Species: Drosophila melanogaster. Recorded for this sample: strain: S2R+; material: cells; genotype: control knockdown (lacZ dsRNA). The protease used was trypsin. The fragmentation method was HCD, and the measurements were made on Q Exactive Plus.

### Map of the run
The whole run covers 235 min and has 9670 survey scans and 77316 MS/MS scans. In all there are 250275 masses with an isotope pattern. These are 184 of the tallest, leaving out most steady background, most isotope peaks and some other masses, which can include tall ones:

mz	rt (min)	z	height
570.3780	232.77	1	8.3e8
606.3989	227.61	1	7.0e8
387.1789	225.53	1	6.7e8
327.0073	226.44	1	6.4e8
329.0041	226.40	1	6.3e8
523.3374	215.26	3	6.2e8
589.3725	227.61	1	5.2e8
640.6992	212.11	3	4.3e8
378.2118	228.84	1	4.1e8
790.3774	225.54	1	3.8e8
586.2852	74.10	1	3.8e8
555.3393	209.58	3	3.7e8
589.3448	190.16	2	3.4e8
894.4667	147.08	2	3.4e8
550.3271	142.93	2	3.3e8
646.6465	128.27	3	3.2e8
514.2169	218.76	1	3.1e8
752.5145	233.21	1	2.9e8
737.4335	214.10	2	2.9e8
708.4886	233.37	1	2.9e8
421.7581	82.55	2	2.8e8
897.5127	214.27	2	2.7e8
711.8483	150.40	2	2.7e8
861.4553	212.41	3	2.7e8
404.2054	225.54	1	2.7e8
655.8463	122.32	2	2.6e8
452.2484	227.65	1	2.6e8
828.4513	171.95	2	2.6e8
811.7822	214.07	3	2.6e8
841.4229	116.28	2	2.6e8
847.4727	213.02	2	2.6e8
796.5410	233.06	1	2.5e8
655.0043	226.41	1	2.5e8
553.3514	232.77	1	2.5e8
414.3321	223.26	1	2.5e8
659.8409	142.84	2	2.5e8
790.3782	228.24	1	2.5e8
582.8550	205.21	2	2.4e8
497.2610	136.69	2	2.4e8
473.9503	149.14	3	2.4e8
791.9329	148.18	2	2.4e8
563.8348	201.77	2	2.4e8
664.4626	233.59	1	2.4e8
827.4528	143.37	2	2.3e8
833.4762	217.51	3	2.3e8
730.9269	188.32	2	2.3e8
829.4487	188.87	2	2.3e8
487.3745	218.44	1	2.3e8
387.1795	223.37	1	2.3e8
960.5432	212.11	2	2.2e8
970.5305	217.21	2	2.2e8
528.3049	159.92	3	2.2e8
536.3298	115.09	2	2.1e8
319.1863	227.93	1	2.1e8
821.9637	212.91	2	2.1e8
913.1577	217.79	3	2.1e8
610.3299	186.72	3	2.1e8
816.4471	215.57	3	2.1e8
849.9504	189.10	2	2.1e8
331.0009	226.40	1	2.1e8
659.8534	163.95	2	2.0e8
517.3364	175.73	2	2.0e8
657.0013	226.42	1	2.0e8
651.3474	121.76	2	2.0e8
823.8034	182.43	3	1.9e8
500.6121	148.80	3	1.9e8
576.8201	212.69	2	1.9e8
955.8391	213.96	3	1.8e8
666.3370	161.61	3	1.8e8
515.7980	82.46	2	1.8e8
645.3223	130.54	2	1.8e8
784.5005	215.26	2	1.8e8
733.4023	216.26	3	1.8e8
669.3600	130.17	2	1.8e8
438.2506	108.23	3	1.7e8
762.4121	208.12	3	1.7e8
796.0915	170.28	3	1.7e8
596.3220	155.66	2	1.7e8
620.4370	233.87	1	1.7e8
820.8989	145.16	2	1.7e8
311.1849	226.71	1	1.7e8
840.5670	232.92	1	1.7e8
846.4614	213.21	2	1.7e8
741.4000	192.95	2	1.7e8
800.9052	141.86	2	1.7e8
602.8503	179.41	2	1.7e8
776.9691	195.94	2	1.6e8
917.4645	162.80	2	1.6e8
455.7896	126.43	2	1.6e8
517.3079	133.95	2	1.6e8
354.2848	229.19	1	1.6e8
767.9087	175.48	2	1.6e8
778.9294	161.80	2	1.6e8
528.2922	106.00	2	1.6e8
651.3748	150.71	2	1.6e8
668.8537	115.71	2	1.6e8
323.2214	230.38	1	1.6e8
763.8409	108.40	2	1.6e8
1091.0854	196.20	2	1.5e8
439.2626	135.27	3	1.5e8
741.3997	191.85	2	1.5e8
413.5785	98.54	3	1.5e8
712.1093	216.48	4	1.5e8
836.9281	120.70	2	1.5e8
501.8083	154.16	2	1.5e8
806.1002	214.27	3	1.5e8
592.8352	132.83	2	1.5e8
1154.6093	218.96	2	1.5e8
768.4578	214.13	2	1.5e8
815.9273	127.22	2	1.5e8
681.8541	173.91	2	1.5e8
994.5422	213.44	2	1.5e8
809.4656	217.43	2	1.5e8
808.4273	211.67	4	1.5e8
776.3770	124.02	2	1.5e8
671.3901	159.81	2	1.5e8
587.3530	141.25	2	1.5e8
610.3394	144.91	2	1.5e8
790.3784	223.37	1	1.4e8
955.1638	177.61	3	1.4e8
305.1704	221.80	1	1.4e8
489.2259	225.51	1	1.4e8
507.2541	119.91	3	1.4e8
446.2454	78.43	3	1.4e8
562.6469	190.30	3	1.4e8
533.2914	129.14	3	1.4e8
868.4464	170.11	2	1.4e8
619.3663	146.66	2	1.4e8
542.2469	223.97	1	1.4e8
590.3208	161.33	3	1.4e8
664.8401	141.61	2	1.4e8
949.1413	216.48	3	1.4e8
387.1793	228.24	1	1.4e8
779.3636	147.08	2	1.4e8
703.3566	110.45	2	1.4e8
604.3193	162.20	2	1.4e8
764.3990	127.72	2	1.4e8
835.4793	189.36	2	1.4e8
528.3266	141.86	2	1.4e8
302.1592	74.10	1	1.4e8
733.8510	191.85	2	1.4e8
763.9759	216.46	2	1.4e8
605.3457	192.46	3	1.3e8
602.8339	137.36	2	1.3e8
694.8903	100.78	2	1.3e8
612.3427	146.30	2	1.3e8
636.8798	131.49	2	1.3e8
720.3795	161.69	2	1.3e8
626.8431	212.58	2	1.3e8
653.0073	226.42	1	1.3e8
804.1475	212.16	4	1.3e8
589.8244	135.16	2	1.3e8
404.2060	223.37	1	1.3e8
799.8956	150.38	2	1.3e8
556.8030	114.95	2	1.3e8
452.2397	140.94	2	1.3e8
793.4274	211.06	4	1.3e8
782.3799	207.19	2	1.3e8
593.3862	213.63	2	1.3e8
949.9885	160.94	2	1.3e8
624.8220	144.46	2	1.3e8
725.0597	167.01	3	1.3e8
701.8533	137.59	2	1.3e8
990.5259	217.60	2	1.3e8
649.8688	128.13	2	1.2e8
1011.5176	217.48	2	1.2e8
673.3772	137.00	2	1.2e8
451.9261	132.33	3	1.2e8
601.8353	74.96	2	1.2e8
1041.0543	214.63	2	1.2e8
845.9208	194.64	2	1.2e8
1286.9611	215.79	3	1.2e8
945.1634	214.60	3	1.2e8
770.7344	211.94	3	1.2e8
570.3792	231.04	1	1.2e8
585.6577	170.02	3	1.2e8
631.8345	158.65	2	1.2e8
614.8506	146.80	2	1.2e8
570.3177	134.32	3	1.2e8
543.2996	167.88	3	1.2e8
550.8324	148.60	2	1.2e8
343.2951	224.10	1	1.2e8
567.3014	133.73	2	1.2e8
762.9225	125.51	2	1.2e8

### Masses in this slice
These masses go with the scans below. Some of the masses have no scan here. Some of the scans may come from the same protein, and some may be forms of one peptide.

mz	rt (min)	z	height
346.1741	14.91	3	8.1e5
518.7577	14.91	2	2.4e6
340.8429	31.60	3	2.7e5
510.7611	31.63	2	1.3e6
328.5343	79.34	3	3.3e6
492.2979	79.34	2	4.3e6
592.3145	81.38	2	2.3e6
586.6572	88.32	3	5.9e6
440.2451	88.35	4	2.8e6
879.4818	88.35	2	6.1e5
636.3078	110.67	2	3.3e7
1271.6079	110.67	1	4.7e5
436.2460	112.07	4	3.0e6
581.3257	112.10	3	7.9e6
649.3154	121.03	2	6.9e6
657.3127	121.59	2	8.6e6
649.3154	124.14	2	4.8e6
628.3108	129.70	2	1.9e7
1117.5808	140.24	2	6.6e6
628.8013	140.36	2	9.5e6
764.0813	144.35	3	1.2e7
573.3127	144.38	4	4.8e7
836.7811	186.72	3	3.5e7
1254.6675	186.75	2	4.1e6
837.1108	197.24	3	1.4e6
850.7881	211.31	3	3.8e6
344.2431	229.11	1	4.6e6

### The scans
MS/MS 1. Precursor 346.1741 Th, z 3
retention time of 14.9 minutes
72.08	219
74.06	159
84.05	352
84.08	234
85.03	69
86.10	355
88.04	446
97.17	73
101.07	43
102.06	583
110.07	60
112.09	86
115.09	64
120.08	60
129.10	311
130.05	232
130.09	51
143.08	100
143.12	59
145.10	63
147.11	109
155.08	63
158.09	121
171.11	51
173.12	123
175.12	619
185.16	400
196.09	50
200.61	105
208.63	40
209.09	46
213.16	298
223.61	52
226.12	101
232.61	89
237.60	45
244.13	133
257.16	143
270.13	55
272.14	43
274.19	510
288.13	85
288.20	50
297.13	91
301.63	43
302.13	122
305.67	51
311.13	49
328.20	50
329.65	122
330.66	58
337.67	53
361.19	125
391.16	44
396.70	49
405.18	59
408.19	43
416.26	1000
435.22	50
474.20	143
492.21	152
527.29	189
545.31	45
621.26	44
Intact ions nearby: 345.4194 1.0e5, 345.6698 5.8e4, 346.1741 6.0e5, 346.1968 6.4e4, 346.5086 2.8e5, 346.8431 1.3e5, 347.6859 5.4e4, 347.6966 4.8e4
Peak annotations: y1 +R = 175.12 | y2 +V = 274.19 | y3²⁺ +A = 173.12 | y4 +A = 416.26 | y4²⁺ = 208.63 | y5 +E = 545.31 | b2 +DK = 244.13 | b3 +M[Oxidation] = 391.16 | b3²⁺ = 196.09 | b4 +T = 492.21 | b5 +E = 621.26 | b5²⁺ = 311.13 | y1-NH3 = 158.09 | y2-NH3 = 257.16 | y3-NH3 = 328.20 | y5-H2O = 527.29 | b2-H2O = 226.12 | b4-H2O = 474.20 | b4-H2O²⁺ = 237.60 | b5-H2O²⁺ = 302.13 | a1 = 88.04 | internal AA-CO = 115.09 | internal AA = 143.08 | internal AV-CO = 143.12 | internal AV = 171.11 | imm(V) = 72.08 | imm(T) = 74.06 | imm(E-H2O) = 84.05 | imm(K-NH3) = 84.08 | imm(E) = 102.06 | imm(R-NH3) = 112.09
Peptide: DKM[Oxidation]TEAAVR (prob. 0.99)
From: Pyruvate carboxylase (Pcb, Q0E9E2)

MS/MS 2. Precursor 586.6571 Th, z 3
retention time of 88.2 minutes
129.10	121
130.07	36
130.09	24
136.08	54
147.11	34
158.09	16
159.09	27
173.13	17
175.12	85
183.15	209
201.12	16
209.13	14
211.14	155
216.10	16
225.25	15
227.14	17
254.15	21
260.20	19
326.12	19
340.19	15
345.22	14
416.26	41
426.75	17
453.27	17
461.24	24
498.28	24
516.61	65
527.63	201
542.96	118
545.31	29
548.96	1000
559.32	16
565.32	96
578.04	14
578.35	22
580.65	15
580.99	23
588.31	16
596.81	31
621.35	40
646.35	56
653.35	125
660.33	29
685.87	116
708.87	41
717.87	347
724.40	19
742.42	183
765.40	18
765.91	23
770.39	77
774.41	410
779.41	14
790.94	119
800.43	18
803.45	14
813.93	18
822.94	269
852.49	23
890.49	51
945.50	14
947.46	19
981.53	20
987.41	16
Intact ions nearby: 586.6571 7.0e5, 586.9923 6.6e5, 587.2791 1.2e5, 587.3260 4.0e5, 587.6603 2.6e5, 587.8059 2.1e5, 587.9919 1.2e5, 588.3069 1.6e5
Compared with scan 1, the neutral mass is about 721.45 Da heavier. The peaks in common include that scan's y1, y4 and y5.
Peak annotations: y1 +R = 175.12 | y3 +AV = 345.22 | y4 +A = 416.26 | y5 +E = 545.31 | y6 +T = 646.35 | y8²⁺ +KM[Oxidation] = 461.24 | y10²⁺ +RD = 596.81 | y11²⁺ +I = 653.35 | y12²⁺ +E = 717.87 | y13²⁺ +I = 774.41 | y13³⁺ = 516.61 | y14²⁺ +P = 822.94 | y14³⁺ = 548.96 | b2 +LP = 211.14 | b4 +IE = 453.27 | y1-NH3 = 158.09 | y11-CH4SO²⁺ = 621.35 | y12-CH4SO²⁺ = 685.87 | y12-H2O²⁺ = 708.87 | y13-CH4SO²⁺ = 742.42 | y13-H2O²⁺ = 765.40 | y13-NH3²⁺ = 765.91 | y14-CH4SO²⁺ = 790.94 | y14-H2O²⁺ = 813.93 | a2 = 183.15 | precursor-CH4SO³⁺ = 565.32 | precursor-H2O³⁺ = 580.65 | precursor-NH3³⁺ = 580.99 | internal PIE = 340.19 | internal PIEIRD = 724.40
Peptide: LPIEIRDKM[Oxidation]TEAAVR (prob. 0.99)
From: Pyruvate carboxylase (Pcb, Q0E9E2)

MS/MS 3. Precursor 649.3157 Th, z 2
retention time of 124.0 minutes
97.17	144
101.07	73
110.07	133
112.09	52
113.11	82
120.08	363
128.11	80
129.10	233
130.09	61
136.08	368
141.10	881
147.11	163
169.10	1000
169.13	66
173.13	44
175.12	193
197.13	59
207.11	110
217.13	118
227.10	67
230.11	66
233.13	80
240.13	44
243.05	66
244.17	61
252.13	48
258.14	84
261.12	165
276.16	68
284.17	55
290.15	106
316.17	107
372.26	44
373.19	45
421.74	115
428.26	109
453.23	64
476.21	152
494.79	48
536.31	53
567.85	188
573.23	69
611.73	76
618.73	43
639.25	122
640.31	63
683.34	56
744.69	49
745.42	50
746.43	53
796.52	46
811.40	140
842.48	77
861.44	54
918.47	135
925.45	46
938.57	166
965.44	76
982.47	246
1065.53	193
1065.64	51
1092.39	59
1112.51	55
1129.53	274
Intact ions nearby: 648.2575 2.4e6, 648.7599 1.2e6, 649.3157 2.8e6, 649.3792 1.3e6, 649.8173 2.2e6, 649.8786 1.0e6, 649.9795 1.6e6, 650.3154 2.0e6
Peak annotations: y1 +K = 147.11 | y2 +E = 276.16 | y4 +FI = 536.31 | y5 +M[Oxidation] = 683.34 | y7 +GA = 811.40 | y8 +N = 925.45 | y9 +G = 982.47 | y10 +F = 1129.53 | b2 +[Delta:H(2)C(2)]-AA = 169.10 | b3 +F = 316.17 | b4 +G = 373.19 | y1-H2O = 129.10 | y1-NH3 = 130.09 | y2-H2O = 258.14 | y8-CH4SO = 861.44 | y9-CH4SO = 918.47 | y9-NH3 = 965.44 | y10-CH4SO = 1065.53 | y10-NH3 = 1112.51 | a2 = 141.10 | precursor-H2O²⁺ = 640.31 | imm(F) = 120.08
Peptide: [Delta:H(2)C(2)]-AAFGNGAM[Oxidation]FIEK (prob. 0.85) or another sequence or form (prob. 0.15)
From: Pyruvate carboxylase (Pcb, Q0E9E2)

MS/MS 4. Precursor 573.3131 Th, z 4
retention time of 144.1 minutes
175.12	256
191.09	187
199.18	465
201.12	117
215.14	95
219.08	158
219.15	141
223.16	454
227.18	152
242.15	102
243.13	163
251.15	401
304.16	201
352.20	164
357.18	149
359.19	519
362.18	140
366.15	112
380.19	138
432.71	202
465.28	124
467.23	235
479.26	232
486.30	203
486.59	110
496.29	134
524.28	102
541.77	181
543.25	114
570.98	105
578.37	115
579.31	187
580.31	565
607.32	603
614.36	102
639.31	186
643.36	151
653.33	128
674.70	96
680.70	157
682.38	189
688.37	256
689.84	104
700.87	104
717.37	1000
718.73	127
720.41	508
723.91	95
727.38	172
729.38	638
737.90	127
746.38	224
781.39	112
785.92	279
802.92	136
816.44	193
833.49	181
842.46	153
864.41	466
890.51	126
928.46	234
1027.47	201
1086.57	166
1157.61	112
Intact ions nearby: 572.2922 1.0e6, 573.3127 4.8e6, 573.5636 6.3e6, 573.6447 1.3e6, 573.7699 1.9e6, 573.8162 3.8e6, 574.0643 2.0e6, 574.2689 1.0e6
Peak annotations: y1 +R = 175.12 | y2 +E = 304.16 | y3 +Y = 467.23 | y4 +L = 580.31 | y5 +H = 717.37 | y5²⁺ = 359.19 | y6 +V = 816.44 | y9 +GNV = 1086.57 | y10 +A = 1157.61 | y10²⁺ = 579.31 | y11²⁺ +K = 643.36 | y12²⁺ +D = 700.87 | y13²⁺ +G = 729.38 | y13³⁺ = 486.59 | y14²⁺ +L = 785.92 | y14³⁺ = 524.28 | y15²⁺ +L = 842.46 | y18³⁺ +EVQ = 680.70 | b2 +HI = 251.15 | b3 +E = 380.19 | b4 +V = 479.26 | b5 +Q = 607.32 | b6 +L = 720.41 | b7 +L = 833.49 | b8 +G = 890.51 | b13²⁺ = 688.37 | b14²⁺ +V = 737.90 | b16³⁺ +VH = 570.98 | b3-H2O = 362.18 | a2 = 223.16 | a3 = 352.20 | internal LL-CO = 199.18 | internal IE-CO = 215.14 | internal LL = 227.18 | internal QL = 242.15 | internal IE = 243.13 | internal EVQ = 357.18 | internal HLYE = 543.25
Peptide: HIEVQLLGDKAGNVVHLYER (prob. 0.99)
From: Pyruvate carboxylase (Pcb, Q0E9E2)

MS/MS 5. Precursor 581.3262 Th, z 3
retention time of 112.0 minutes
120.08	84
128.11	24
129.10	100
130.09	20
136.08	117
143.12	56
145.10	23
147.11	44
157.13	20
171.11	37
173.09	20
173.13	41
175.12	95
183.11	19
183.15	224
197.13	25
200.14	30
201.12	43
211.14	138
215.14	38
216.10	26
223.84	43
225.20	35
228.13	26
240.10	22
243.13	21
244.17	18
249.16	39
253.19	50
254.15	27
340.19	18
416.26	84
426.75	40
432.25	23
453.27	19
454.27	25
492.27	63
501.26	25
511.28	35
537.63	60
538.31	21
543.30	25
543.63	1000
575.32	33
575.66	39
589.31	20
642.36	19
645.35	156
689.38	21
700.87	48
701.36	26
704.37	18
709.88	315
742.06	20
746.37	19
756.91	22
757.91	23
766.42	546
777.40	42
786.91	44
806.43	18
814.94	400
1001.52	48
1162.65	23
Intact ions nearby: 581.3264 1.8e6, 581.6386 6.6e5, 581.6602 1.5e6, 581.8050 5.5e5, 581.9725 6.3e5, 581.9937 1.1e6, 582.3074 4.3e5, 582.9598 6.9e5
Relative to scan 2, the neutral mass is about 15.99 Da lighter. The peaks in common include that scan's b2, b4, y1 and y4. Shifted by that mass, divided by the ion's charge: that scan's y11²⁺ to 645.35, y12²⁺ to 709.88, y13²⁺ to 766.42, y13³⁺ to 511.28, y14²⁺ to 814.94.
Peak annotations: y1 +R = 175.12 | y4 +AAV = 416.26 | y7 +MTE = 777.40 | y11²⁺ = 645.35 | y12²⁺ +E = 709.88 | y13²⁺ +I = 766.42 | y13³⁺ = 511.28 | y14²⁺ +P = 814.94 | y14³⁺ = 543.63 | b2 +LP = 211.14 | b4 +IE = 453.27 | y12-H2O²⁺ = 700.87 | y12-NH3²⁺ = 701.36 | y14-NH3²⁺ = 806.43 | a2 = 183.15 | precursor-H2O³⁺ = 575.32 | precursor-NH3³⁺ = 575.66 | internal AV-CO = 143.12 | internal AV = 171.11 | internal IE-CO = 215.14 | internal IE = 243.13 | internal PIE = 340.19
Peptide: LPIEIRDKMTEAAVR (prob. 0.99)
From: Pyruvate carboxylase (Pcb, Q0E9E2)

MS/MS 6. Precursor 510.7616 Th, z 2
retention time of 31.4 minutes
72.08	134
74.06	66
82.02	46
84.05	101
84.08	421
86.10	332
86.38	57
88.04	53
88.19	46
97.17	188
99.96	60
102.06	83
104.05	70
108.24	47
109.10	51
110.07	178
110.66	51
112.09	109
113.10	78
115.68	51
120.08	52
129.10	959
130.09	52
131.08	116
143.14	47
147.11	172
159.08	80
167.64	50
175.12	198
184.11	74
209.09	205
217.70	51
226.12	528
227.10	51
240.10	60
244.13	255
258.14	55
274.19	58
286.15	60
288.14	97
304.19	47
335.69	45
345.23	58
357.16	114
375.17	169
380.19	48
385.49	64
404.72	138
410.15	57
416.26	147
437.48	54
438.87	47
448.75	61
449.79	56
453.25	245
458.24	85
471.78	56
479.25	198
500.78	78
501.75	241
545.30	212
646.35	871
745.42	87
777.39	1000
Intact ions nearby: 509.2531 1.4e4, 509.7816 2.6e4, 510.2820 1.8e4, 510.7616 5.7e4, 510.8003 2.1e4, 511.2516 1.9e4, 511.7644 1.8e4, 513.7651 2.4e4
Against scan 1, the neutral mass is about 15.99 Da lighter. Shared peaks include scan 1's b2, y1, y2, y4 and y5. Moved by the same mass: scan 1's b3 to 375.17.
Peak annotations: y1 +R = 175.12 | y2 +V = 274.19 | y3 +A = 345.23 | y4 +A = 416.26 | y5 +E = 545.30 | y6 +T = 646.35 | y7 +M = 777.39 | y8²⁺ +K = 453.25 | b2 +DK = 244.13 | b3 +M = 375.17 | y7-H2O²⁺ = 380.19 | b2-H2O = 226.12 | b2-NH3 = 227.10 | b3-H2O = 357.16 | a1 = 88.04 | precursor-H2O²⁺ = 501.75 | imm(V) = 72.08 | imm(T) = 74.06 | imm(E-H2O) = 84.05 | imm(K-NH3) = 84.08 | imm(E) = 102.06 | imm(M) = 104.05 | imm(R-NH3) = 112.09
Peptide: DKMTEAAVR (prob. 0.99)
From: Pyruvate carboxylase (Pcb, Q0E9E2)

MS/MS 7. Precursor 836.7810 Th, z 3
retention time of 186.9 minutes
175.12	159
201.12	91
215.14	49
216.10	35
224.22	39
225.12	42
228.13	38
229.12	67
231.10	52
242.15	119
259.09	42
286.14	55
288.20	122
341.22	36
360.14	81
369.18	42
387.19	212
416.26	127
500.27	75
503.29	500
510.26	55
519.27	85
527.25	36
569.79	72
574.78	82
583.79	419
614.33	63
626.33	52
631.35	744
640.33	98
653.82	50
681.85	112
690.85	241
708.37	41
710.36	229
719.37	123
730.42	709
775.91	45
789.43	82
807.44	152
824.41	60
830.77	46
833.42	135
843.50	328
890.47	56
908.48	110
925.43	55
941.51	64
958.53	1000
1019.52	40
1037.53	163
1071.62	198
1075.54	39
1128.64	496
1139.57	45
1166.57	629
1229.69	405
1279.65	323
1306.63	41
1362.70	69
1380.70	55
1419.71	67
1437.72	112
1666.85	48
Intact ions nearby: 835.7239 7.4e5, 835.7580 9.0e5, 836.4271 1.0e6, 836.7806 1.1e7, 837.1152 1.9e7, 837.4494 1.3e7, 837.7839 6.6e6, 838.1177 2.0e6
Peak annotations: y1 +R = 175.12 | y2 +I = 288.20 | y3 +Q = 416.26 | y4 +S = 503.29 | y5 +Q = 631.35 | y6 +V = 730.42 | y7 +L = 843.50 | y8 +D = 958.53 | y9 +I = 1071.62 | y10 +G = 1128.64 | y11 +T = 1229.69 | b2 +LQ = 242.15 | b3 +V = 341.22 | b6 +EHT = 708.37 | b7 +V = 807.44 | b8 +T = 908.48 | b9 +E = 1037.53 | b9²⁺ = 519.27 | b10 +E = 1166.57 | b10²⁺ = 583.79 | b11 +I = 1279.65 | b11²⁺ = 640.33 | b12 +T = 1380.70 | b12²⁺ = 690.85 | b13 +G = 1437.72 | b13²⁺ = 719.37 | b14²⁺ +I = 775.91 | b15²⁺ +D = 833.42 | y5-NH3 = 614.33 | y8-NH3 = 941.51 | b2-NH3 = 225.12 | b7-H2O = 789.43 | b8-H2O = 890.47 | b9-H2O = 1019.52 | b9-H2O²⁺ = 510.26 | b10-H2O²⁺ = 574.78 | b12-H2O = 1362.70 | b12-H2O²⁺ = 681.85 | b13-H2O = 1419.71 | b13-H2O²⁺ = 710.36 | b15-H2O²⁺ = 824.41 | precursor-H2O³⁺ = 830.77 | internal TV = 201.12 | internal IT = 215.14 | internal QS = 216.10 | internal QV = 228.13 | internal VE = 229.12 | internal TE = 231.10 | internal EE = 259.09 | internal GID = 286.14 | internal TEE = 360.14 | internal TGID = 387.19
Peptide: LQVEHTVTEEITGIDLVQSQIR (prob. 0.99)
From: Pyruvate carboxylase (Pcb, Q0E9E2)

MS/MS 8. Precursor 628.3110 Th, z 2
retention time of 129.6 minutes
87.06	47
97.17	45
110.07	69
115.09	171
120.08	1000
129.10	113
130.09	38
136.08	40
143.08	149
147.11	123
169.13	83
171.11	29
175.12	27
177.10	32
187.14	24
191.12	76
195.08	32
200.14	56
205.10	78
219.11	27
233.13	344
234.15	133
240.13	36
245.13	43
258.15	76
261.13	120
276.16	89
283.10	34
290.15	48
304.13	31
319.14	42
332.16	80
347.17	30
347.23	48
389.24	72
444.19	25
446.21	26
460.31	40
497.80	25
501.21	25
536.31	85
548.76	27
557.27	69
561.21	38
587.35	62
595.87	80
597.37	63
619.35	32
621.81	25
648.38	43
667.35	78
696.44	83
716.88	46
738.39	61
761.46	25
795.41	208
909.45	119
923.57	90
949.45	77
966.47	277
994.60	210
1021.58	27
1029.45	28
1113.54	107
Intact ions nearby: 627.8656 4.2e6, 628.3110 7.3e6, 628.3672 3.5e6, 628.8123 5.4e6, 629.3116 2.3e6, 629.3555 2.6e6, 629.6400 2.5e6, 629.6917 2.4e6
Relative to scan 3, the neutral mass is about 42.01 Da lighter. The peaks in common include that scan's y1, y2 and y4.
Peak annotations: y1 +K = 147.11 | y2 +E = 276.16 | y3 +I = 389.24 | y4 +F = 536.31 | y5 +M = 667.35 | y6 +A = 738.39 | y7 +G = 795.41 | y8 +N = 909.45 | y9 +G = 966.47 | y10 +F = 1113.54 | y10²⁺ = 557.27 | b2 +AA = 143.08 | b3 +F = 290.15 | b4 +G = 347.17 | y1-H2O = 129.10 | y1-NH3 = 130.09 | y2-H2O = 258.15 | y9-NH3 = 949.45 | y10-NH3²⁺ = 548.76 | b5-NH3 = 444.19 | b6-NH3 = 501.21 | a2 = 115.09 | internal FG-CO = 177.10 | internal AF-CO = 191.12 | internal FG = 205.10 | internal AF = 219.11 | internal FGN = 319.14 | imm(N) = 87.06 | imm(F) = 120.08
Peptide: AAFGNGAMFIEK (prob. 0.99)
From: Pyruvate carboxylase (Pcb, Q0E9E2)
Probable second peptide in the scan: M[Oxidation]IANIVHLISK, charge 2, m/z 627.87; its peaks: y2 = 234.15 | b2 = 261.13 | b3 = 332.16 | y3 = 347.23 | b4 = 446.21 | y4 = 460.31 | y5 = 597.37 | y6 = 696.44 | y8 = 923.57 | y9 = 994.60 | b9 = 1021.58

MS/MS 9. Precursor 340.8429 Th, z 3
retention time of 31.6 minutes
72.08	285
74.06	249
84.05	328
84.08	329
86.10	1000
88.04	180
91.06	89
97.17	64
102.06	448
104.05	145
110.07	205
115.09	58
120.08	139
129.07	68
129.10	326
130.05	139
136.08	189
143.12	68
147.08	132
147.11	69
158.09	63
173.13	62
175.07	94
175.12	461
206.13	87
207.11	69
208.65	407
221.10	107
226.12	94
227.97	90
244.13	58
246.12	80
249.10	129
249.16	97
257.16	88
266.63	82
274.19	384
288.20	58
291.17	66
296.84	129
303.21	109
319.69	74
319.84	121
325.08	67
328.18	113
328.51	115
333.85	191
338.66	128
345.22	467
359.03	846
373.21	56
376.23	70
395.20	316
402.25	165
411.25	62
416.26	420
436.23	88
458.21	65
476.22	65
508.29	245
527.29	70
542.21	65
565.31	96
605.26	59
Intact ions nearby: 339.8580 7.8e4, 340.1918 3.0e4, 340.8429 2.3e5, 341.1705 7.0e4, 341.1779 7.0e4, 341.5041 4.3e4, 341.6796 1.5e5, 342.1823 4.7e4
Same neutral mass as scan 6, at another charge and at about the same time. The peaks in common include that scan's b2, y1, y2, y3 and y4.
Peak annotations: y1 +R = 175.12 | y2 +V = 274.19 | y3 +A = 345.22 | y4 +A = 416.26 | b2 +DK = 244.13 | b4 +MT = 476.22 | b5 +E = 605.26 | y1-NH3 = 158.09 | y2-NH3 = 257.16 | y5-H2O = 527.29 | b2-H2O = 226.12 | b4-H2O = 458.21 | a1 = 88.04 | imm(V) = 72.08 | imm(T) = 74.06 | imm(E-H2O) = 84.05 | imm(K-NH3) = 84.08 | imm(E) = 102.06 | imm(M) = 104.05
Peptide: DKMTEAAVR (prob. 0.99)
From: Pyruvate carboxylase (Pcb, Q0E9E2)

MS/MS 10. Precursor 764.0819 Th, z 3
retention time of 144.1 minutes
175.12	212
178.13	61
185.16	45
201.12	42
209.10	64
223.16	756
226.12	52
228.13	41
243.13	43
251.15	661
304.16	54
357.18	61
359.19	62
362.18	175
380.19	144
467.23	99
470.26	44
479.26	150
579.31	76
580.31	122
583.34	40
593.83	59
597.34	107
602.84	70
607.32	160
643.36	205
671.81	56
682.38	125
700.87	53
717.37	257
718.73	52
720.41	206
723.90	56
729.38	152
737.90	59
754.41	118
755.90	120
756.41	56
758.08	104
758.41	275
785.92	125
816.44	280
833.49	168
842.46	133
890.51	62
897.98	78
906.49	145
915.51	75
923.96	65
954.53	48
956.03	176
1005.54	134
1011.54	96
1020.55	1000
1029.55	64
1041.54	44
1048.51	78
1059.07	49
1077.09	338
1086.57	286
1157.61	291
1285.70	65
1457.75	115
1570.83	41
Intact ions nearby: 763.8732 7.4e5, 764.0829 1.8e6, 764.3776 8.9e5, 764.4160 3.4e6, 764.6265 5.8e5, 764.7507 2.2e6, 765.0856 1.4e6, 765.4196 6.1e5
Same neutral mass as scan 4, at another charge and at about the same time. The peaks in common include that scan's y9, y10, y10²⁺, y11²⁺, y12²⁺, y13²⁺, y14²⁺ and y15²⁺.
Peak annotations: y1 +R = 175.12 | y2 +E = 304.16 | y3 +Y = 467.23 | y4 +L = 580.31 | y5 +H = 717.37 | y5²⁺ = 359.19 | y6 +V = 816.44 | y7 +V = 915.51 | y8 +N = 1029.55 | y9 +G = 1086.57 | y10 +A = 1157.61 | y10²⁺ = 579.31 | y11 +K = 1285.70 | y11²⁺ = 643.36 | y12²⁺ +D = 700.87 | y13 +G = 1457.75 | y13²⁺ = 729.38 | y14 +L = 1570.83 | y14²⁺ = 785.92 | y15²⁺ +L = 842.46 | y16²⁺ +Q = 906.49 | y17²⁺ +V = 956.03 | y18²⁺ +E = 1020.55 | y19²⁺ +I = 1077.09 | b2 +HI = 251.15 | b3 +E = 380.19 | b4 +V = 479.26 | b5 +Q = 607.32 | b6 +L = 720.41 | b7 +L = 833.49 | b8 +G = 890.51 | b9 +D = 1005.54 | b11²⁺ +KA = 602.84 | b14²⁺ +GNV = 737.90 | y8-H2O = 1011.54 | y16-NH3²⁺ = 897.98 | b3-H2O = 362.18 | b11-H2O²⁺ = 593.83 | a2 = 223.16 | precursor-H2O³⁺ = 758.08 | precursor-NH3³⁺ = 758.41 | internal VQ = 228.13 | internal IE = 243.13 | internal EVQ = 357.18 | internal IEVQ = 470.26
Peptide: HIEVQLLGDKAGNVVHLYER (prob. 0.99)
From: Pyruvate carboxylase (Pcb, Q0E9E2)

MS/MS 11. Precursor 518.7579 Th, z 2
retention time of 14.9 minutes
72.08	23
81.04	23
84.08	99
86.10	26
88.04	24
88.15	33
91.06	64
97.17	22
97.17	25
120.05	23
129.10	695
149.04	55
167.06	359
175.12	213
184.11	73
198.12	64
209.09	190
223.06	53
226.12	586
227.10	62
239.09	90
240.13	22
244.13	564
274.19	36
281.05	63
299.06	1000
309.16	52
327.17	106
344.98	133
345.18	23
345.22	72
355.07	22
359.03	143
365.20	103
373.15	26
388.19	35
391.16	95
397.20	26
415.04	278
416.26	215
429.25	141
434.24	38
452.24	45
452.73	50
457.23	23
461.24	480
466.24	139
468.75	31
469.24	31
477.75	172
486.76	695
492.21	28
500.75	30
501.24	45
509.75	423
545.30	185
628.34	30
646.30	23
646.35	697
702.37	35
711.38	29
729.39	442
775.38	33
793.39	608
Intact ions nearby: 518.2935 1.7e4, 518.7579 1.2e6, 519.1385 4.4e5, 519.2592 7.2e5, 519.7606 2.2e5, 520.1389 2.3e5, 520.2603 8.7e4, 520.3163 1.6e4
The same neutral mass as scan 1, at another charge and at about the same time. The peaks in common include that scan's b2, b3, b4, y1, y2, y4 and y5.
Peak annotations: y1 +R = 175.12 | y2 +V = 274.19 | y3 +A = 345.22 | y4 +A = 416.26 | y5 +E = 545.30 | y6 +T = 646.35 | y7 +M[Oxidation] = 793.39 | y7²⁺ = 397.20 | y8²⁺ +K = 461.24 | b2 +DK = 244.13 | b3 +M[Oxidation] = 391.16 | b4 +T = 492.21 | y6-H2O = 628.34 | y7-CH4SO = 729.39 | y7-H2O = 775.38 | y7-CH4SO²⁺ = 365.20 | y7-H2O²⁺ = 388.19 | y8-CH4SO²⁺ = 429.25 | y8-H2O²⁺ = 452.24 | y8-NH3²⁺ = 452.73 | b2-H2O = 226.12 | b2-NH3 = 227.10 | b3-CH4SO = 327.17 | b3-H2O = 373.15 | a1 = 88.04 | precursor-CH4SO²⁺ = 486.76 | precursor-H2O²⁺ = 509.75 | imm(V) = 72.08 | imm(K-NH3) = 84.08
Peptide: DKM[Oxidation]TEAAVR (prob. 0.99)
From: Pyruvate carboxylase (Pcb, Q0E9E2)

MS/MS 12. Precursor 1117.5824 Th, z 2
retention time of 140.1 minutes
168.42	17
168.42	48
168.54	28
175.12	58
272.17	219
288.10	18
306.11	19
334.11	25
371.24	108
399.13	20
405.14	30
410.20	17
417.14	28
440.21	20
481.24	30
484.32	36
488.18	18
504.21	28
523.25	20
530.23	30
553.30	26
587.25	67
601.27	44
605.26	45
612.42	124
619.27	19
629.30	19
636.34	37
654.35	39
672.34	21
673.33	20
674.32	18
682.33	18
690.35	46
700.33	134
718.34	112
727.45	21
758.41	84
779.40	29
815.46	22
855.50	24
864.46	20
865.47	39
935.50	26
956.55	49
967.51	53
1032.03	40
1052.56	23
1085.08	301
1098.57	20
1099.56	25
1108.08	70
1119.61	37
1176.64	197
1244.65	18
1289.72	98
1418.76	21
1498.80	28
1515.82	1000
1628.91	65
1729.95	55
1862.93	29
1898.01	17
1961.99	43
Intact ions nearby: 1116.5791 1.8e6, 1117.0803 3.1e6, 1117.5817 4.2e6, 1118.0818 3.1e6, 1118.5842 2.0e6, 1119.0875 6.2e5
Peak annotations: y1 +R = 175.12 | y2 +P = 272.17 | y3 +V = 371.24 | y4 +I = 484.32 | y5 +K = 612.42 | y6 +D = 727.45 | y7 +Q = 855.50 | y8 +T = 956.55 | y9 +Y = 1119.61 | y10 +G = 1176.64 | y11 +L = 1289.72 | y12 +E = 1418.76 | y13 +P = 1515.82 | y13²⁺ = 758.41 | y14 +L = 1628.91 | y15 +T = 1729.95 | y15²⁺ = 865.47 | y17²⁺ +GM[Oxidation] = 967.51 | y18²⁺ +E = 1032.03 | b5 = 504.21 | b6 +T = 605.26 | b7 +L = 718.34 | b17 = 1862.93 | b18 +V = 1961.99 | y13-NH3 = 1498.80 | y17-CH4SO²⁺ = 935.50 | b5-CH4SO = 440.21 | b6-H2O = 587.25 | b7-CH4SO = 654.35 | b7-H2O = 700.33 | a7 = 690.35 | precursor-CH4SO²⁺ = 1085.08 | precursor-H2O²⁺ = 1108.08 | internal GM[Oxidation]T-H2O = 288.10 | internal GM[Oxidation]T = 306.11 | internal EGM[Oxidation] = 334.11 | internal AEGM[Oxidation] = 405.14
Peptide: VAEGM[Oxidation]TLPELGYTQDKIVPR selected as M+1 (prob. 0.99)
From: Pyruvate carboxylase (Pcb, Q0E9E2)

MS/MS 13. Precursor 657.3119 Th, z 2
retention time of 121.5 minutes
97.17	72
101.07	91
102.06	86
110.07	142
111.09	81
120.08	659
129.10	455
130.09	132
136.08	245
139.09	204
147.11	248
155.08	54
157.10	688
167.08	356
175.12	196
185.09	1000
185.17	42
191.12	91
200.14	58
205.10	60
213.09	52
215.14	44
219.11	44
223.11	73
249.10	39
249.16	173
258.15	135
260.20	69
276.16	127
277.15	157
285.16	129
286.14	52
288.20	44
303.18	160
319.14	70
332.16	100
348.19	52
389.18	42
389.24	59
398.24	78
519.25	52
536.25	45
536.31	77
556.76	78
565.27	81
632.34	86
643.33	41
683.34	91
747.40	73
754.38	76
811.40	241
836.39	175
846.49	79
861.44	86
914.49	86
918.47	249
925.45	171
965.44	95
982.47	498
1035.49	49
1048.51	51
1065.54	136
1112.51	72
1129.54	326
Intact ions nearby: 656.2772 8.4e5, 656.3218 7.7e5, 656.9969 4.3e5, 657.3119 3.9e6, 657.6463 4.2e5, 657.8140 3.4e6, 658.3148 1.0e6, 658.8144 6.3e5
Relative to scan 3, this peptide measures about 15.99 Da heavier. The peaks in common include scan 3's y1, y2, y4, y5, y7, y8, y9 and y10. Moved by the same mass: scan 3's b2 to 185.09, b3 to 332.16, b4 to 389.18.
Peak annotations: y1 +K = 147.11 | y2 +E = 276.16 | y3 +I = 389.24 | y4 +F = 536.31 | y5 +M[Oxidation] = 683.34 | y6 +A = 754.38 | y7 +G = 811.40 | y8 +N = 925.45 | y9 +G = 982.47 | y10 +F = 1129.54 | y10²⁺ = 565.27 | b2 +[Acetyl]-AA = 185.09 | b3 +F = 332.16 | b4 +G = 389.18 | y1-H2O = 129.10 | y1-NH3 = 130.09 | y2-H2O = 258.15 | y7-CH4SO = 747.40 | y8-CH4SO = 861.44 | y9-CH4SO = 918.47 | y9-NH3 = 965.44 | y10-CH4SO = 1065.54 | y10-NH3 = 1112.51 | y10-NH3²⁺ = 556.76 | b2-H2O = 167.08 | a2 = 157.10 | internal AF-CO = 191.12 | internal FG = 205.10 | internal AF = 219.11 | internal FGN = 319.14 | imm(E) = 102.06 | imm(F) = 120.08
Peptide: [Acetyl]-AAFGNGAM[Oxidation]FIEK (prob. 0.85) or another sequence or form (prob. 0.15)
From: Pyruvate carboxylase (Pcb, Q0E9E2)

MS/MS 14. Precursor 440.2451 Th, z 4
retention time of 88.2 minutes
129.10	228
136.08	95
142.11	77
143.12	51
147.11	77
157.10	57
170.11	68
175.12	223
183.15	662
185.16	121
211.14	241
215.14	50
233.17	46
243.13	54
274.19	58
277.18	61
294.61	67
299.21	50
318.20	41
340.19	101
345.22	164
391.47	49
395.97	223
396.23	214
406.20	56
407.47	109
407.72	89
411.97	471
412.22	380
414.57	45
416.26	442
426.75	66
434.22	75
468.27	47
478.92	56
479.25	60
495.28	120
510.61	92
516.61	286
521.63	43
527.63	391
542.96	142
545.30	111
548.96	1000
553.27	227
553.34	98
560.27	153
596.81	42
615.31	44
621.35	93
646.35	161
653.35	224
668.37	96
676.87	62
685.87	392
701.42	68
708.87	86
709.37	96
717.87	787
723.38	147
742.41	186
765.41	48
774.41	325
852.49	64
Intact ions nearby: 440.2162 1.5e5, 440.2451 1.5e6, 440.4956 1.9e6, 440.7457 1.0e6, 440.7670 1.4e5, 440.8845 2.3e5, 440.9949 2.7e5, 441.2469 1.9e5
The same neutral mass as scan 2, in a different charge state and at about the same time. The peaks in common include scan 2's y5, y6, y10²⁺, y11²⁺, y12²⁺, y13²⁺, y13³⁺ and y14³⁺.
Peak annotations: y1 +R = 175.12 | y2 +V = 274.19 | y3 +A = 345.22 | y4 +A = 416.26 | y5 +E = 545.30 | y6 +T = 646.35 | y10²⁺ = 596.81 | y11²⁺ +I = 653.35 | y12²⁺ +E = 717.87 | y12³⁺ = 478.92 | y13²⁺ +I = 774.41 | y13³⁺ = 516.61 | y14³⁺ +P = 548.96 | y14⁴⁺ = 411.97 | b2 +LP = 211.14 | y11-CH4SO²⁺ = 621.35 | y12-CH4SO²⁺ = 685.87 | y12-H2O²⁺ = 708.87 | y12-NH3²⁺ = 709.37 | y13-CH4SO²⁺ = 742.41 | y13-H2O²⁺ = 765.41 | a2 = 183.15 | internal IE-CO = 215.14 | internal IE = 243.13 | internal PIE = 340.19 | y14⁴⁺ 13C = 412.22 | y12³⁺ 13C = 479.25
Peptide: LPIEIRDKM[Oxidation]TEAAVR (prob. 0.99)
From: Pyruvate carboxylase (Pcb, Q0E9E2)

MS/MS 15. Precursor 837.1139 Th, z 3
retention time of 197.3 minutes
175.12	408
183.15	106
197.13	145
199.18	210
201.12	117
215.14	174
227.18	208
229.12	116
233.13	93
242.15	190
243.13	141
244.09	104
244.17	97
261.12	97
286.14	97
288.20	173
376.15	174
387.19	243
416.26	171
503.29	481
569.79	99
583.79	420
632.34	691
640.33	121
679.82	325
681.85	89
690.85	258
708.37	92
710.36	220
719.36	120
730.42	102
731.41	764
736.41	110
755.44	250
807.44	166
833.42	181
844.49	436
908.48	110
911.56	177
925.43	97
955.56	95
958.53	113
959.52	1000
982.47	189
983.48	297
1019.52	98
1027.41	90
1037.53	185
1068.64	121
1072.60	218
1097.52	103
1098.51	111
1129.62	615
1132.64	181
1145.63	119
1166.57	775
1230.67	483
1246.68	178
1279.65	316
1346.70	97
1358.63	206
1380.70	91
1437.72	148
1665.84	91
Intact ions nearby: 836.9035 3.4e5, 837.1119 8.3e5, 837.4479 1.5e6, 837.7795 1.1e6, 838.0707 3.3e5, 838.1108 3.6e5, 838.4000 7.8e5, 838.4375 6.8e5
Against scan 7, this peptide measures about 1.00 Da heavier. Shared peaks include that scan's b12²⁺, b13, b13²⁺, b15²⁺, y1, y2, y3 and y4. Moved by the same mass: that scan's y6 to 731.41, y7 to 844.49, y8 to 959.52, y9 to 1072.60, y10 to 1129.62.
Peak annotations: y1 +R = 175.12 | y2 +I = 288.20 | y3 +Q = 416.26 | y4 +S = 503.29 | y5 +Q[Deamidated] = 632.34 | y6 +V = 731.41 | y7 +L = 844.49 | y8 +D = 959.52 | y9 +I = 1072.60 | y10 +G = 1129.62 | y11 +T = 1230.67 | b2 +LQ = 242.15 | b6 = 708.37 | b7 +V = 807.44 | b8 +T = 908.48 | b9 +E = 1037.53 | b10 +E = 1166.57 | b10²⁺ = 583.79 | b11 +I = 1279.65 | b11²⁺ = 640.33 | b12 +T = 1380.70 | b12²⁺ = 690.85 | b13 +G = 1437.72 | b13²⁺ = 719.36 | b15 +ID = 1665.84 | b15²⁺ = 833.42 | b9-H2O = 1019.52 | b12-H2O²⁺ = 681.85 | b13-H2O²⁺ = 710.36 | internal IT-H2O = 197.13 | internal TV = 201.12 | internal IT = 215.14 | internal VE = 229.12 | internal EI = 243.13 | internal GID = 286.14 | internal TGID = 387.19
Peptide: LQVEHTVTEEITGIDLVQ[Deamidated]SQIR (prob. 0.90)
From: Pyruvate carboxylase (Pcb, Q0E9E2)

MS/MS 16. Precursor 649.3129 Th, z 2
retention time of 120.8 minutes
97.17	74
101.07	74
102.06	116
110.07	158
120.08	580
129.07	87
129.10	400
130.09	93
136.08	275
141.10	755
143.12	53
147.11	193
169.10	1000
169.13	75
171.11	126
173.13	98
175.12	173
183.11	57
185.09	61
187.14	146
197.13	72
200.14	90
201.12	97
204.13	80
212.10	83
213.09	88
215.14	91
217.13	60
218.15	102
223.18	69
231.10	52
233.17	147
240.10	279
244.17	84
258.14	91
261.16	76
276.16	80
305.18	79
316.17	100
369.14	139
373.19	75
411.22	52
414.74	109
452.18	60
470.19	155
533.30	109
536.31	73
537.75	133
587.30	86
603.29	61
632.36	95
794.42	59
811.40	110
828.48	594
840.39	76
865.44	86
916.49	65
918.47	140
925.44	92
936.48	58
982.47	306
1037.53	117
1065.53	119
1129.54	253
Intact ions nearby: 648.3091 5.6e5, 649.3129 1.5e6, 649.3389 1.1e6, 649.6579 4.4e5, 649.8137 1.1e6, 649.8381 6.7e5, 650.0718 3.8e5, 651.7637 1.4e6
Same precursor as scan 3, but 3 min earlier. Recurring here: scan 3's b4, y1, y2, y4, y7, y8, y9 and y10.
Peak annotations: y1 +K = 147.11 | y2 +E = 276.16 | y4 +FI = 536.31 | y7 +GAM[Oxidation] = 811.40 | y8 +N = 925.44 | y9 +G = 982.47 | y10 +F = 1129.54 | b2 +[Delta:H(2)C(2)]-AA = 169.10 | b3 +F = 316.17 | b4 +G = 373.19 | y1-H2O = 129.10 | y1-NH3 = 130.09 | y2-H2O = 258.14 | y9-CH4SO = 918.47 | y10-CH4SO = 1065.53 | a2 = 141.10 | imm(E) = 102.06 | imm(F) = 120.08
Peptide: [Delta:H(2)C(2)]-AAFGNGAM[Oxidation]FIEK (prob. 0.85) or another sequence or form (prob. 0.15)
From: Pyruvate carboxylase (Pcb, Q0E9E2)

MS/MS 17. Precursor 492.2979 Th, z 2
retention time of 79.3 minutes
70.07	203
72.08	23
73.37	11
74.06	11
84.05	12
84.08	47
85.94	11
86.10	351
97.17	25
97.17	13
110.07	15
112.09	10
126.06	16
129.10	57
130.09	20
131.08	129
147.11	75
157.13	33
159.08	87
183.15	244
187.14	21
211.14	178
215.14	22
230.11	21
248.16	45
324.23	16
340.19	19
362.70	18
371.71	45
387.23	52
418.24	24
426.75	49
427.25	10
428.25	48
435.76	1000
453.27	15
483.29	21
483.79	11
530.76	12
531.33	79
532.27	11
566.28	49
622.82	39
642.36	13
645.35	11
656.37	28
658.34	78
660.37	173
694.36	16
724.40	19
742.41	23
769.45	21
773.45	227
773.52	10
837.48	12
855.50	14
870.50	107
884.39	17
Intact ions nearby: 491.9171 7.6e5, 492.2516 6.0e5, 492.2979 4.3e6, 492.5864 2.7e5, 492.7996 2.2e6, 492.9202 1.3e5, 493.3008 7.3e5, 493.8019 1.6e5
Compared with scan 5, this peptide measures about 758.38 Da lighter. Shared peaks include that scan's b2 and b4. Shifted by that mass, divided by the ion's charge: scan 5's y13²⁺ to 387.23 (y6²⁺ here), y14²⁺ to 435.76 (y7²⁺ here).
Peak annotations: y1 +K = 147.11 | y3 +RD = 418.24 | y4 +I = 531.33 | y5 +E = 660.37 | y6 +I = 773.45 | y6²⁺ = 387.23 | y7 +P = 870.50 | y7²⁺ = 435.76 | b2 +LP = 211.14 | b3 +I = 324.23 | b4 +E = 453.27 | b7 +IRD = 837.48 | y1-H2O = 129.10 | y1-NH3 = 130.09 | y5-H2O = 642.36 | y7-H2O²⁺ = 426.75 | y7-NH3²⁺ = 427.25 | a2 = 183.15 | precursor-H2O²⁺ = 483.29 | precursor-NH3²⁺ = 483.79 | internal PIE = 340.19 | internal PIEIRD = 724.40 | imm(P) = 70.07 | imm(E-H2O) = 84.05 | imm(K-NH3) = 84.08 | imm(L/I) = 86.10 | imm(R-NH3) = 112.09
Peptide: LPIEIRDK (prob. 0.99)
From: Pyruvate carboxylase (Pcb, Q0E9E2)

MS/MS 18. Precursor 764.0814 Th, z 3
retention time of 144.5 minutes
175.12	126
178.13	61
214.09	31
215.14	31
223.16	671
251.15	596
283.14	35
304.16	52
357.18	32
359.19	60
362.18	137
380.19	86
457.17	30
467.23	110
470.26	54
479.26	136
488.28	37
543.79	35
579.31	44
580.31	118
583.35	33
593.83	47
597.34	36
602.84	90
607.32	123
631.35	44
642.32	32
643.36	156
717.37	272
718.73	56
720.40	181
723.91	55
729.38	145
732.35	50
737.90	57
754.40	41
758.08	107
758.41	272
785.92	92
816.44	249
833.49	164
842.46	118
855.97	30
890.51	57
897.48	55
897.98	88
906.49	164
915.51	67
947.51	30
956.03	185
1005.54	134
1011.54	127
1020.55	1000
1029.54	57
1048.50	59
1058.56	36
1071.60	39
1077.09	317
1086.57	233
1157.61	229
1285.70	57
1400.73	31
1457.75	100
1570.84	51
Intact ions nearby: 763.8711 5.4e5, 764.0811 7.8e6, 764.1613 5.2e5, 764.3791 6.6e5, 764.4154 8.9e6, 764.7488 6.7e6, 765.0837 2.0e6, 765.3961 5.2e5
Same neutral mass as scan 4, in a different charge state and at about the same time. Recurring here: scan 4's y6, y9, y10, y10²⁺, y11²⁺, y13²⁺, y14²⁺ and y15²⁺.
Peak annotations: y1 +R = 175.12 | y2 +E = 304.16 | y3 +Y = 467.23 | y4 +L = 580.31 | y5 +H = 717.37 | y5²⁺ = 359.19 | y6 +V = 816.44 | y7 +V = 915.51 | y8 +N = 1029.54 | y9 +G = 1086.57 | y9²⁺ = 543.79 | y10 +A = 1157.61 | y10²⁺ = 579.31 | y11 +K = 1285.70 | y11²⁺ = 643.36 | y12 +D = 1400.73 | y13 +G = 1457.75 | y13²⁺ = 729.38 | y14 +L = 1570.84 | y14²⁺ = 785.92 | y15²⁺ +L = 842.46 | y16²⁺ +Q = 906.49 | y17²⁺ +V = 956.03 | y18²⁺ +E = 1020.55 | y19²⁺ +I = 1077.09 | b2 +HI = 251.15 | b3 +E = 380.19 | b4 +V = 479.26 | b5 +Q = 607.32 | b6 +L = 720.40 | b7 +L = 833.49 | b8 +G = 890.51 | b9 +D = 1005.54 | b11²⁺ +KA = 602.84 | b12²⁺ +G = 631.35 | b14²⁺ +NV = 737.90 | b16²⁺ +VH = 855.97 | b19²⁺ +LYE = 1058.56 | y8-H2O = 1011.54 | y16-NH3²⁺ = 897.98 | y17-NH3²⁺ = 947.51 | b3-H2O = 362.18 | b11-H2O²⁺ = 593.83 | a2 = 223.16 | precursor-H2O³⁺ = 758.08 | precursor-NH3³⁺ = 758.41 | internal EVQ = 357.18 | internal IEVQ = 470.26
Peptide: HIEVQLLGDKAGNVVHLYER (prob. 0.99)
From: Pyruvate carboxylase (Pcb, Q0E9E2)

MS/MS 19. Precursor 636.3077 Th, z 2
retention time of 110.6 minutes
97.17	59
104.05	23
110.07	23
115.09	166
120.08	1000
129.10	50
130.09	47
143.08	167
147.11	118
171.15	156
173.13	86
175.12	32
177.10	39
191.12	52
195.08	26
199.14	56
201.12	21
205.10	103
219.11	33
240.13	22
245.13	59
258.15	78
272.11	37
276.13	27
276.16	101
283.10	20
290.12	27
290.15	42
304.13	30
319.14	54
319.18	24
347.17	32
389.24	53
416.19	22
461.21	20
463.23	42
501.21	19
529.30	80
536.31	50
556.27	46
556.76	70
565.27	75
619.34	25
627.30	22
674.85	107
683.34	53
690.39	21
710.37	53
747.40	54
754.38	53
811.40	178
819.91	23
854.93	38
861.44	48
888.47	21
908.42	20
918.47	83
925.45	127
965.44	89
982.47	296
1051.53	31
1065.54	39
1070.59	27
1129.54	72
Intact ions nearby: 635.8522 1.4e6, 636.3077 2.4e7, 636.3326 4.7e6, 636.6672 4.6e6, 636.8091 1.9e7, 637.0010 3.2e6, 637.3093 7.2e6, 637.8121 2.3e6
Compared with scan 8, the neutral mass is about 15.99 Da heavier. The peaks in common include that scan's b2, b3, b4, y1, y2, y3 and y4. Moved by the same mass: scan 8's y5 to 683.34, y6 to 754.38, y7 to 811.40, y8 to 925.45, y9 to 982.47.
Peak annotations: y1 +K = 147.11 | y2 +E = 276.16 | y3 +I = 389.24 | y4 +F = 536.31 | y5 +M[Oxidation] = 683.34 | y6 +A = 754.38 | y7 +G = 811.40 | y8 +N = 925.45 | y8²⁺ = 463.23 | y9 +G = 982.47 | y10 +F = 1129.54 | y10²⁺ = 565.27 | b2 +AA = 143.08 | b3 +F = 290.15 | b4 +G = 347.17 | b5 +N = 461.21 | y1-H2O = 129.10 | y1-NH3 = 130.09 | y2-H2O = 258.15 | y5-CH4SO = 619.34 | y6-CH4SO = 690.39 | y7-CH4SO = 747.40 | y8-CH4SO = 861.44 | y8-NH3 = 908.42 | y9-CH4SO = 918.47 | y9-NH3 = 965.44 | y10-CH4SO = 1065.54 | y10-H2O²⁺ = 556.27 | y10-NH3²⁺ = 556.76 | b6-NH3 = 501.21 | a2 = 115.09 | a4 = 319.18 | precursor-H2O²⁺ = 627.30 | internal FG-CO = 177.10 | internal AF-CO = 191.12 | internal FG = 205.10 | internal AF = 219.11 | internal AFG = 276.13 | internal FGN = 319.14 | imm(M) = 104.05 | imm(F) = 120.08
Peptide: AAFGNGAM[Oxidation]FIEK (prob. 0.99)
From: Pyruvate carboxylase (Pcb, Q0E9E2)

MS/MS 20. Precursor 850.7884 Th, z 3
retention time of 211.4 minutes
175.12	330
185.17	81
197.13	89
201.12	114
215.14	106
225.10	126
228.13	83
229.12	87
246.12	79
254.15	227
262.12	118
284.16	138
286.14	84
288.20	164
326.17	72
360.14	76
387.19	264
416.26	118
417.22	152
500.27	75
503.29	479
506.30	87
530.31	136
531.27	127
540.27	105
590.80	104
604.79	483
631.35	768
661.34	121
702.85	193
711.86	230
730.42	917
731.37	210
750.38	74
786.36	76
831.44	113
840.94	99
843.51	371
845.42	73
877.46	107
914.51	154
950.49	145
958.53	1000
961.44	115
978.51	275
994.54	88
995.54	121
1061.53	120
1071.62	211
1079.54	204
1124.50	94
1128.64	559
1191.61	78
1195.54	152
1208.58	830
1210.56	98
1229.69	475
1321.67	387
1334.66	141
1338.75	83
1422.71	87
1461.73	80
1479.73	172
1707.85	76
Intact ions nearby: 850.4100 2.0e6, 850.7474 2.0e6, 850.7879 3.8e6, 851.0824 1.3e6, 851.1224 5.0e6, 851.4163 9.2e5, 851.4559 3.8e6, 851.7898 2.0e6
Peak annotations: y1 +R = 175.12 | y2 +I = 288.20 | y3 +Q = 416.26 | y4 +S = 503.29 | y5 +Q = 631.35 | y6 +V = 730.42 | y7 +L = 843.51 | y8 +D = 958.53 | y9 +I = 1071.62 | y10 +G = 1128.64 | y11 +T = 1229.69 | b2 +[Acetyl]-LQ = 284.16 | b6 = 750.38 | b8 +VT = 950.49 | b9 +E = 1079.54 | b9²⁺ = 540.27 | b10 +E = 1208.58 | b10²⁺ = 604.79 | b11 +I = 1321.67 | b11²⁺ = 661.34 | b12 +T = 1422.71 | b12²⁺ = 711.86 | b13 +G = 1479.73 | b15 +ID = 1707.85 | b7-H2O = 831.44 | b9-H2O = 1061.53 | b9-H2O²⁺ = 531.27 | b12-H2O²⁺ = 702.85 | b13-H2O = 1461.73 | b13-H2O²⁺ = 731.37 | b15-H2O²⁺ = 845.42 | internal IT-H2O = 197.13 | internal TV = 201.12 | internal IT = 215.14 | internal QV = 228.13 | internal VE = 229.12 | internal GID = 286.14 | internal TEE = 360.14 | internal TGID = 387.19
Peptide: [Acetyl]-LQVEHTVTEEITGIDLVQSQIR (prob. 0.40) or another sequence or form (prob. 0.60)
From: Pyruvate carboxylase (Pcb, Q0E9E2), if the peptide is right

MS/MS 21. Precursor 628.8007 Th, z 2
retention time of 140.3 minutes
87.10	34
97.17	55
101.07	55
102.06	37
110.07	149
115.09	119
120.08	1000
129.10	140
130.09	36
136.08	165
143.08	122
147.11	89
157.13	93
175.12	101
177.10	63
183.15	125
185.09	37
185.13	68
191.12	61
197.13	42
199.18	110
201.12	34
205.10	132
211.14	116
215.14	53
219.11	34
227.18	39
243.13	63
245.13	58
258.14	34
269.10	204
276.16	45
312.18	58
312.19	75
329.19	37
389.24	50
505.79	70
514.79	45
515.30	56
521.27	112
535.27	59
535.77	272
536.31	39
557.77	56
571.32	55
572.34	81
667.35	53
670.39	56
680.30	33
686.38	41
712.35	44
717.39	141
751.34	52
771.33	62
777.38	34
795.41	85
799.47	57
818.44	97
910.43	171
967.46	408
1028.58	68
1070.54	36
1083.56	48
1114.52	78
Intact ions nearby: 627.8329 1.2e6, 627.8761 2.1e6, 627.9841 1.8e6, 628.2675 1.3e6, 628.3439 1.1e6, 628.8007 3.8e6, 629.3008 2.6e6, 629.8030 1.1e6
Compared with scan 8, this peptide measures about 0.98 Da heavier. Recurring here: that scan's b2, y1, y2, y3, y4, y5 and y7. Moved by the same mass, divided by the ion's charge: that scan's y8 to 910.43, y9 to 967.46, y10 to 1114.52, y10²⁺ to 557.77.
Peak annotations: y1 +K = 147.11 | y2 +E = 276.16 | y3 +I = 389.24 | y4 +F = 536.31 | y5 +M = 667.35 | y7 +GA = 795.41 | y8 +N[Deamidated] = 910.43 | y9 +G = 967.46 | y10 +F = 1114.52 | y10²⁺ = 557.77 | b2 +AA = 143.08 | y1-H2O = 129.10 | y1-NH3 = 130.09 | y2-H2O = 258.14 | a2 = 115.09 | imm(E) = 102.06 | imm(F) = 120.08
Peptide: AAFGN[Deamidated]GAMFIEK (prob. 0.99)
From: Pyruvate carboxylase (Pcb, Q0E9E2)

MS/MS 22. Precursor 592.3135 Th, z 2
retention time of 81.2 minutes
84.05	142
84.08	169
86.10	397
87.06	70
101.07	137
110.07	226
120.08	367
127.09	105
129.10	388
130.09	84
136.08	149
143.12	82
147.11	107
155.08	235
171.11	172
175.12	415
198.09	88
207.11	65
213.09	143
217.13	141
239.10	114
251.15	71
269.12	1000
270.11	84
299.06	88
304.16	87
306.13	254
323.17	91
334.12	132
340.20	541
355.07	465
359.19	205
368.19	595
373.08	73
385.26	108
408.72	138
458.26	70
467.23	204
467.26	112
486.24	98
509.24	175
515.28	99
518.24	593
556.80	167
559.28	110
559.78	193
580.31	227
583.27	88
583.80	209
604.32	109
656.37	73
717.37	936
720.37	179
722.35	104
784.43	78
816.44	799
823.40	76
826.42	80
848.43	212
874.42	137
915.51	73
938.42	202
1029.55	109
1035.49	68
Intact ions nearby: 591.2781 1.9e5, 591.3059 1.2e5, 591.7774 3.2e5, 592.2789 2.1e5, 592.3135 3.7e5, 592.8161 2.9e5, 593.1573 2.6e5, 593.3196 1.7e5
Relative to scan 18, this peptide measures about 1106.61 Da lighter. Shared peaks include scan 18's y2, y3, y4, y5, y5²⁺, y6, y7 and y8.
Peak annotations: y1 +R = 175.12 | y2 +E = 304.16 | y3 +Y = 467.23 | y4 +L = 580.31 | y5 +H = 717.37 | y5²⁺ = 359.19 | y6 +V = 816.44 | y6²⁺ = 408.72 | y7 +V = 915.51 | y7²⁺ = 458.26 | y8 +N = 1029.55 | y8²⁺ = 515.28 | b2 +[Delta:H(2)C(2)]-AG = 155.08 | b3 +N = 269.12 | b4 +V = 368.19 | b5 +V = 467.26 | b6 +H = 604.32 | a2 = 127.09 | a4 = 340.20 | precursor-NH3²⁺ = 583.80 | internal HL = 251.15 | imm(E-H2O) = 84.05 | imm(L/I) = 86.10 | imm(N) = 87.06 | imm(H) = 110.07 | imm(Y) = 136.08
Peptide: [Delta:H(2)C(2)]-AGNVVHLYER (prob. 0.65) or another sequence or form (prob. 0.35)
From: Pyruvate carboxylase (Pcb, Q0E9E2), if the peptide is right

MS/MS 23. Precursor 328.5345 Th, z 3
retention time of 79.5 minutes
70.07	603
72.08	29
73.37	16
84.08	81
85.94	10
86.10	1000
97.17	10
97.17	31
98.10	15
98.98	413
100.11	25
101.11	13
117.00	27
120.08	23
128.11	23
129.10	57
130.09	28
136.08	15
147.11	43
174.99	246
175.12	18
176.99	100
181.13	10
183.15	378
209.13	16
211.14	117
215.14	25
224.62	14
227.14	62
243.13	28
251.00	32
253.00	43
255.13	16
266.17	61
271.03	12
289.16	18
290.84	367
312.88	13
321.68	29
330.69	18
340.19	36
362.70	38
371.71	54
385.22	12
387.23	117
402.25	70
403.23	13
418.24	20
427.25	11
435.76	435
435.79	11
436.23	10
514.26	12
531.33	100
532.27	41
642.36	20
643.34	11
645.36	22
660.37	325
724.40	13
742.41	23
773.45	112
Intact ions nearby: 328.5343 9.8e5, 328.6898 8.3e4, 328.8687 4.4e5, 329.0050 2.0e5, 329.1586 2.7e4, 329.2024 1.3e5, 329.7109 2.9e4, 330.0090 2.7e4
The same neutral mass as scan 17, at another charge and at about the same time. Shared peaks include scan 17's b2, y1, y3, y4, y5, y6, y6²⁺ and y7²⁺.
Peak annotations: y1 +K = 147.11 | y3 +RD = 418.24 | y4 +I = 531.33 | y4²⁺ = 266.17 | y5 +E = 660.37 | y5²⁺ = 330.69 | y6 +I = 773.45 | y6²⁺ = 387.23 | y7²⁺ +P = 435.76 | y7³⁺ = 290.84 | b2 +LP = 211.14 | y1-H2O = 129.10 | y1-NH3 = 130.09 | y5-H2O = 642.36 | y5-NH3 = 643.34 | y5-H2O²⁺ = 321.68 | a2 = 183.15 | internal IE-CO = 215.14 | internal IE = 243.13 | internal PIE = 340.19 | internal IRD = 385.22 | internal EIRD = 514.26 | internal PIEIRD = 724.40 | imm(P) = 70.07 | imm(K-NH3) = 84.08 | imm(L/I) = 86.10 | imm(K) = 101.11
Peptide: LPIEIRDK (prob. 0.99)
From: Pyruvate carboxylase (Pcb, Q0E9E2)

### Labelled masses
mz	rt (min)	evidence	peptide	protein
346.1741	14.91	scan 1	DKM[Oxidation]TEAAVR	Pcb
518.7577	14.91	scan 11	DKM[Oxidation]TEAAVR	Pcb
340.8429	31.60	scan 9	DKMTEAAVR	Pcb
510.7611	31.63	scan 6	DKMTEAAVR	Pcb
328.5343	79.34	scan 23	LPIEIRDK	Pcb
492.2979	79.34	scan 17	LPIEIRDK	Pcb
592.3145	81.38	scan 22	[Delta:H(2)C(2)]-AGNVVHLYER (uncertain)	Pcb, if the peptide is right
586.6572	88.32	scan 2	LPIEIRDKM[Oxidation]TEAAVR	Pcb
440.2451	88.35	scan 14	LPIEIRDKM[Oxidation]TEAAVR	Pcb
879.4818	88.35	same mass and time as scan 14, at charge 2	LPIEIRDKM[Oxidation]TEAAVR	Pcb
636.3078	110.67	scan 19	AAFGNGAM[Oxidation]FIEK	Pcb
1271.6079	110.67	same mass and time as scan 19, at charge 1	AAFGNGAM[Oxidation]FIEK	Pcb
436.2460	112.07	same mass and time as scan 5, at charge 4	LPIEIRDKMTEAAVR	Pcb
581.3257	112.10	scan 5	LPIEIRDKMTEAAVR	Pcb
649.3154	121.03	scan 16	[Delta:H(2)C(2)]-AAFGNGAM[Oxidation]FIEK	Pcb
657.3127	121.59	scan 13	[Acetyl]-AAFGNGAM[Oxidation]FIEK	Pcb
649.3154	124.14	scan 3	[Delta:H(2)C(2)]-AAFGNGAM[Oxidation]FIEK	Pcb
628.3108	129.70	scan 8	AAFGNGAMFIEK	Pcb
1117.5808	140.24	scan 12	VAEGM[Oxidation]TLPELGYTQDKIVPR selected as M+1	Pcb
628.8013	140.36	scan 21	AAFGN[Deamidated]GAMFIEK	Pcb
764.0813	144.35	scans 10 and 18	HIEVQLLGDKAGNVVHLYER	Pcb
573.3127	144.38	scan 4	HIEVQLLGDKAGNVVHLYER	Pcb
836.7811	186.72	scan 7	LQVEHTVTEEITGIDLVQSQIR	Pcb
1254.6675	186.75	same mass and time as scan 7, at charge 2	LQVEHTVTEEITGIDLVQSQIR	Pcb
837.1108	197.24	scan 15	LQVEHTVTEEITGIDLVQ[Deamidated]SQIR	Pcb
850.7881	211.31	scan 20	[Acetyl]-LQVEHTVTEEITGIDLVQSQIR (only a guess)	Pcb, if the peptide is right
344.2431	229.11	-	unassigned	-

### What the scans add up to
- Scans 1, 2, 3, 4, 5, 6, 7, 8, 9, 10, 11, 12, 13, 14, 15, 16, 17, 18, 19, 21 and 23: 7 peptides of Pyruvate carboxylase (Pcb, Q0E9E2). These scans cover residues 228-239, 246-265, 285-299 and 331-372 of its 1197 residues. Scans 20 and 22 may belong here too.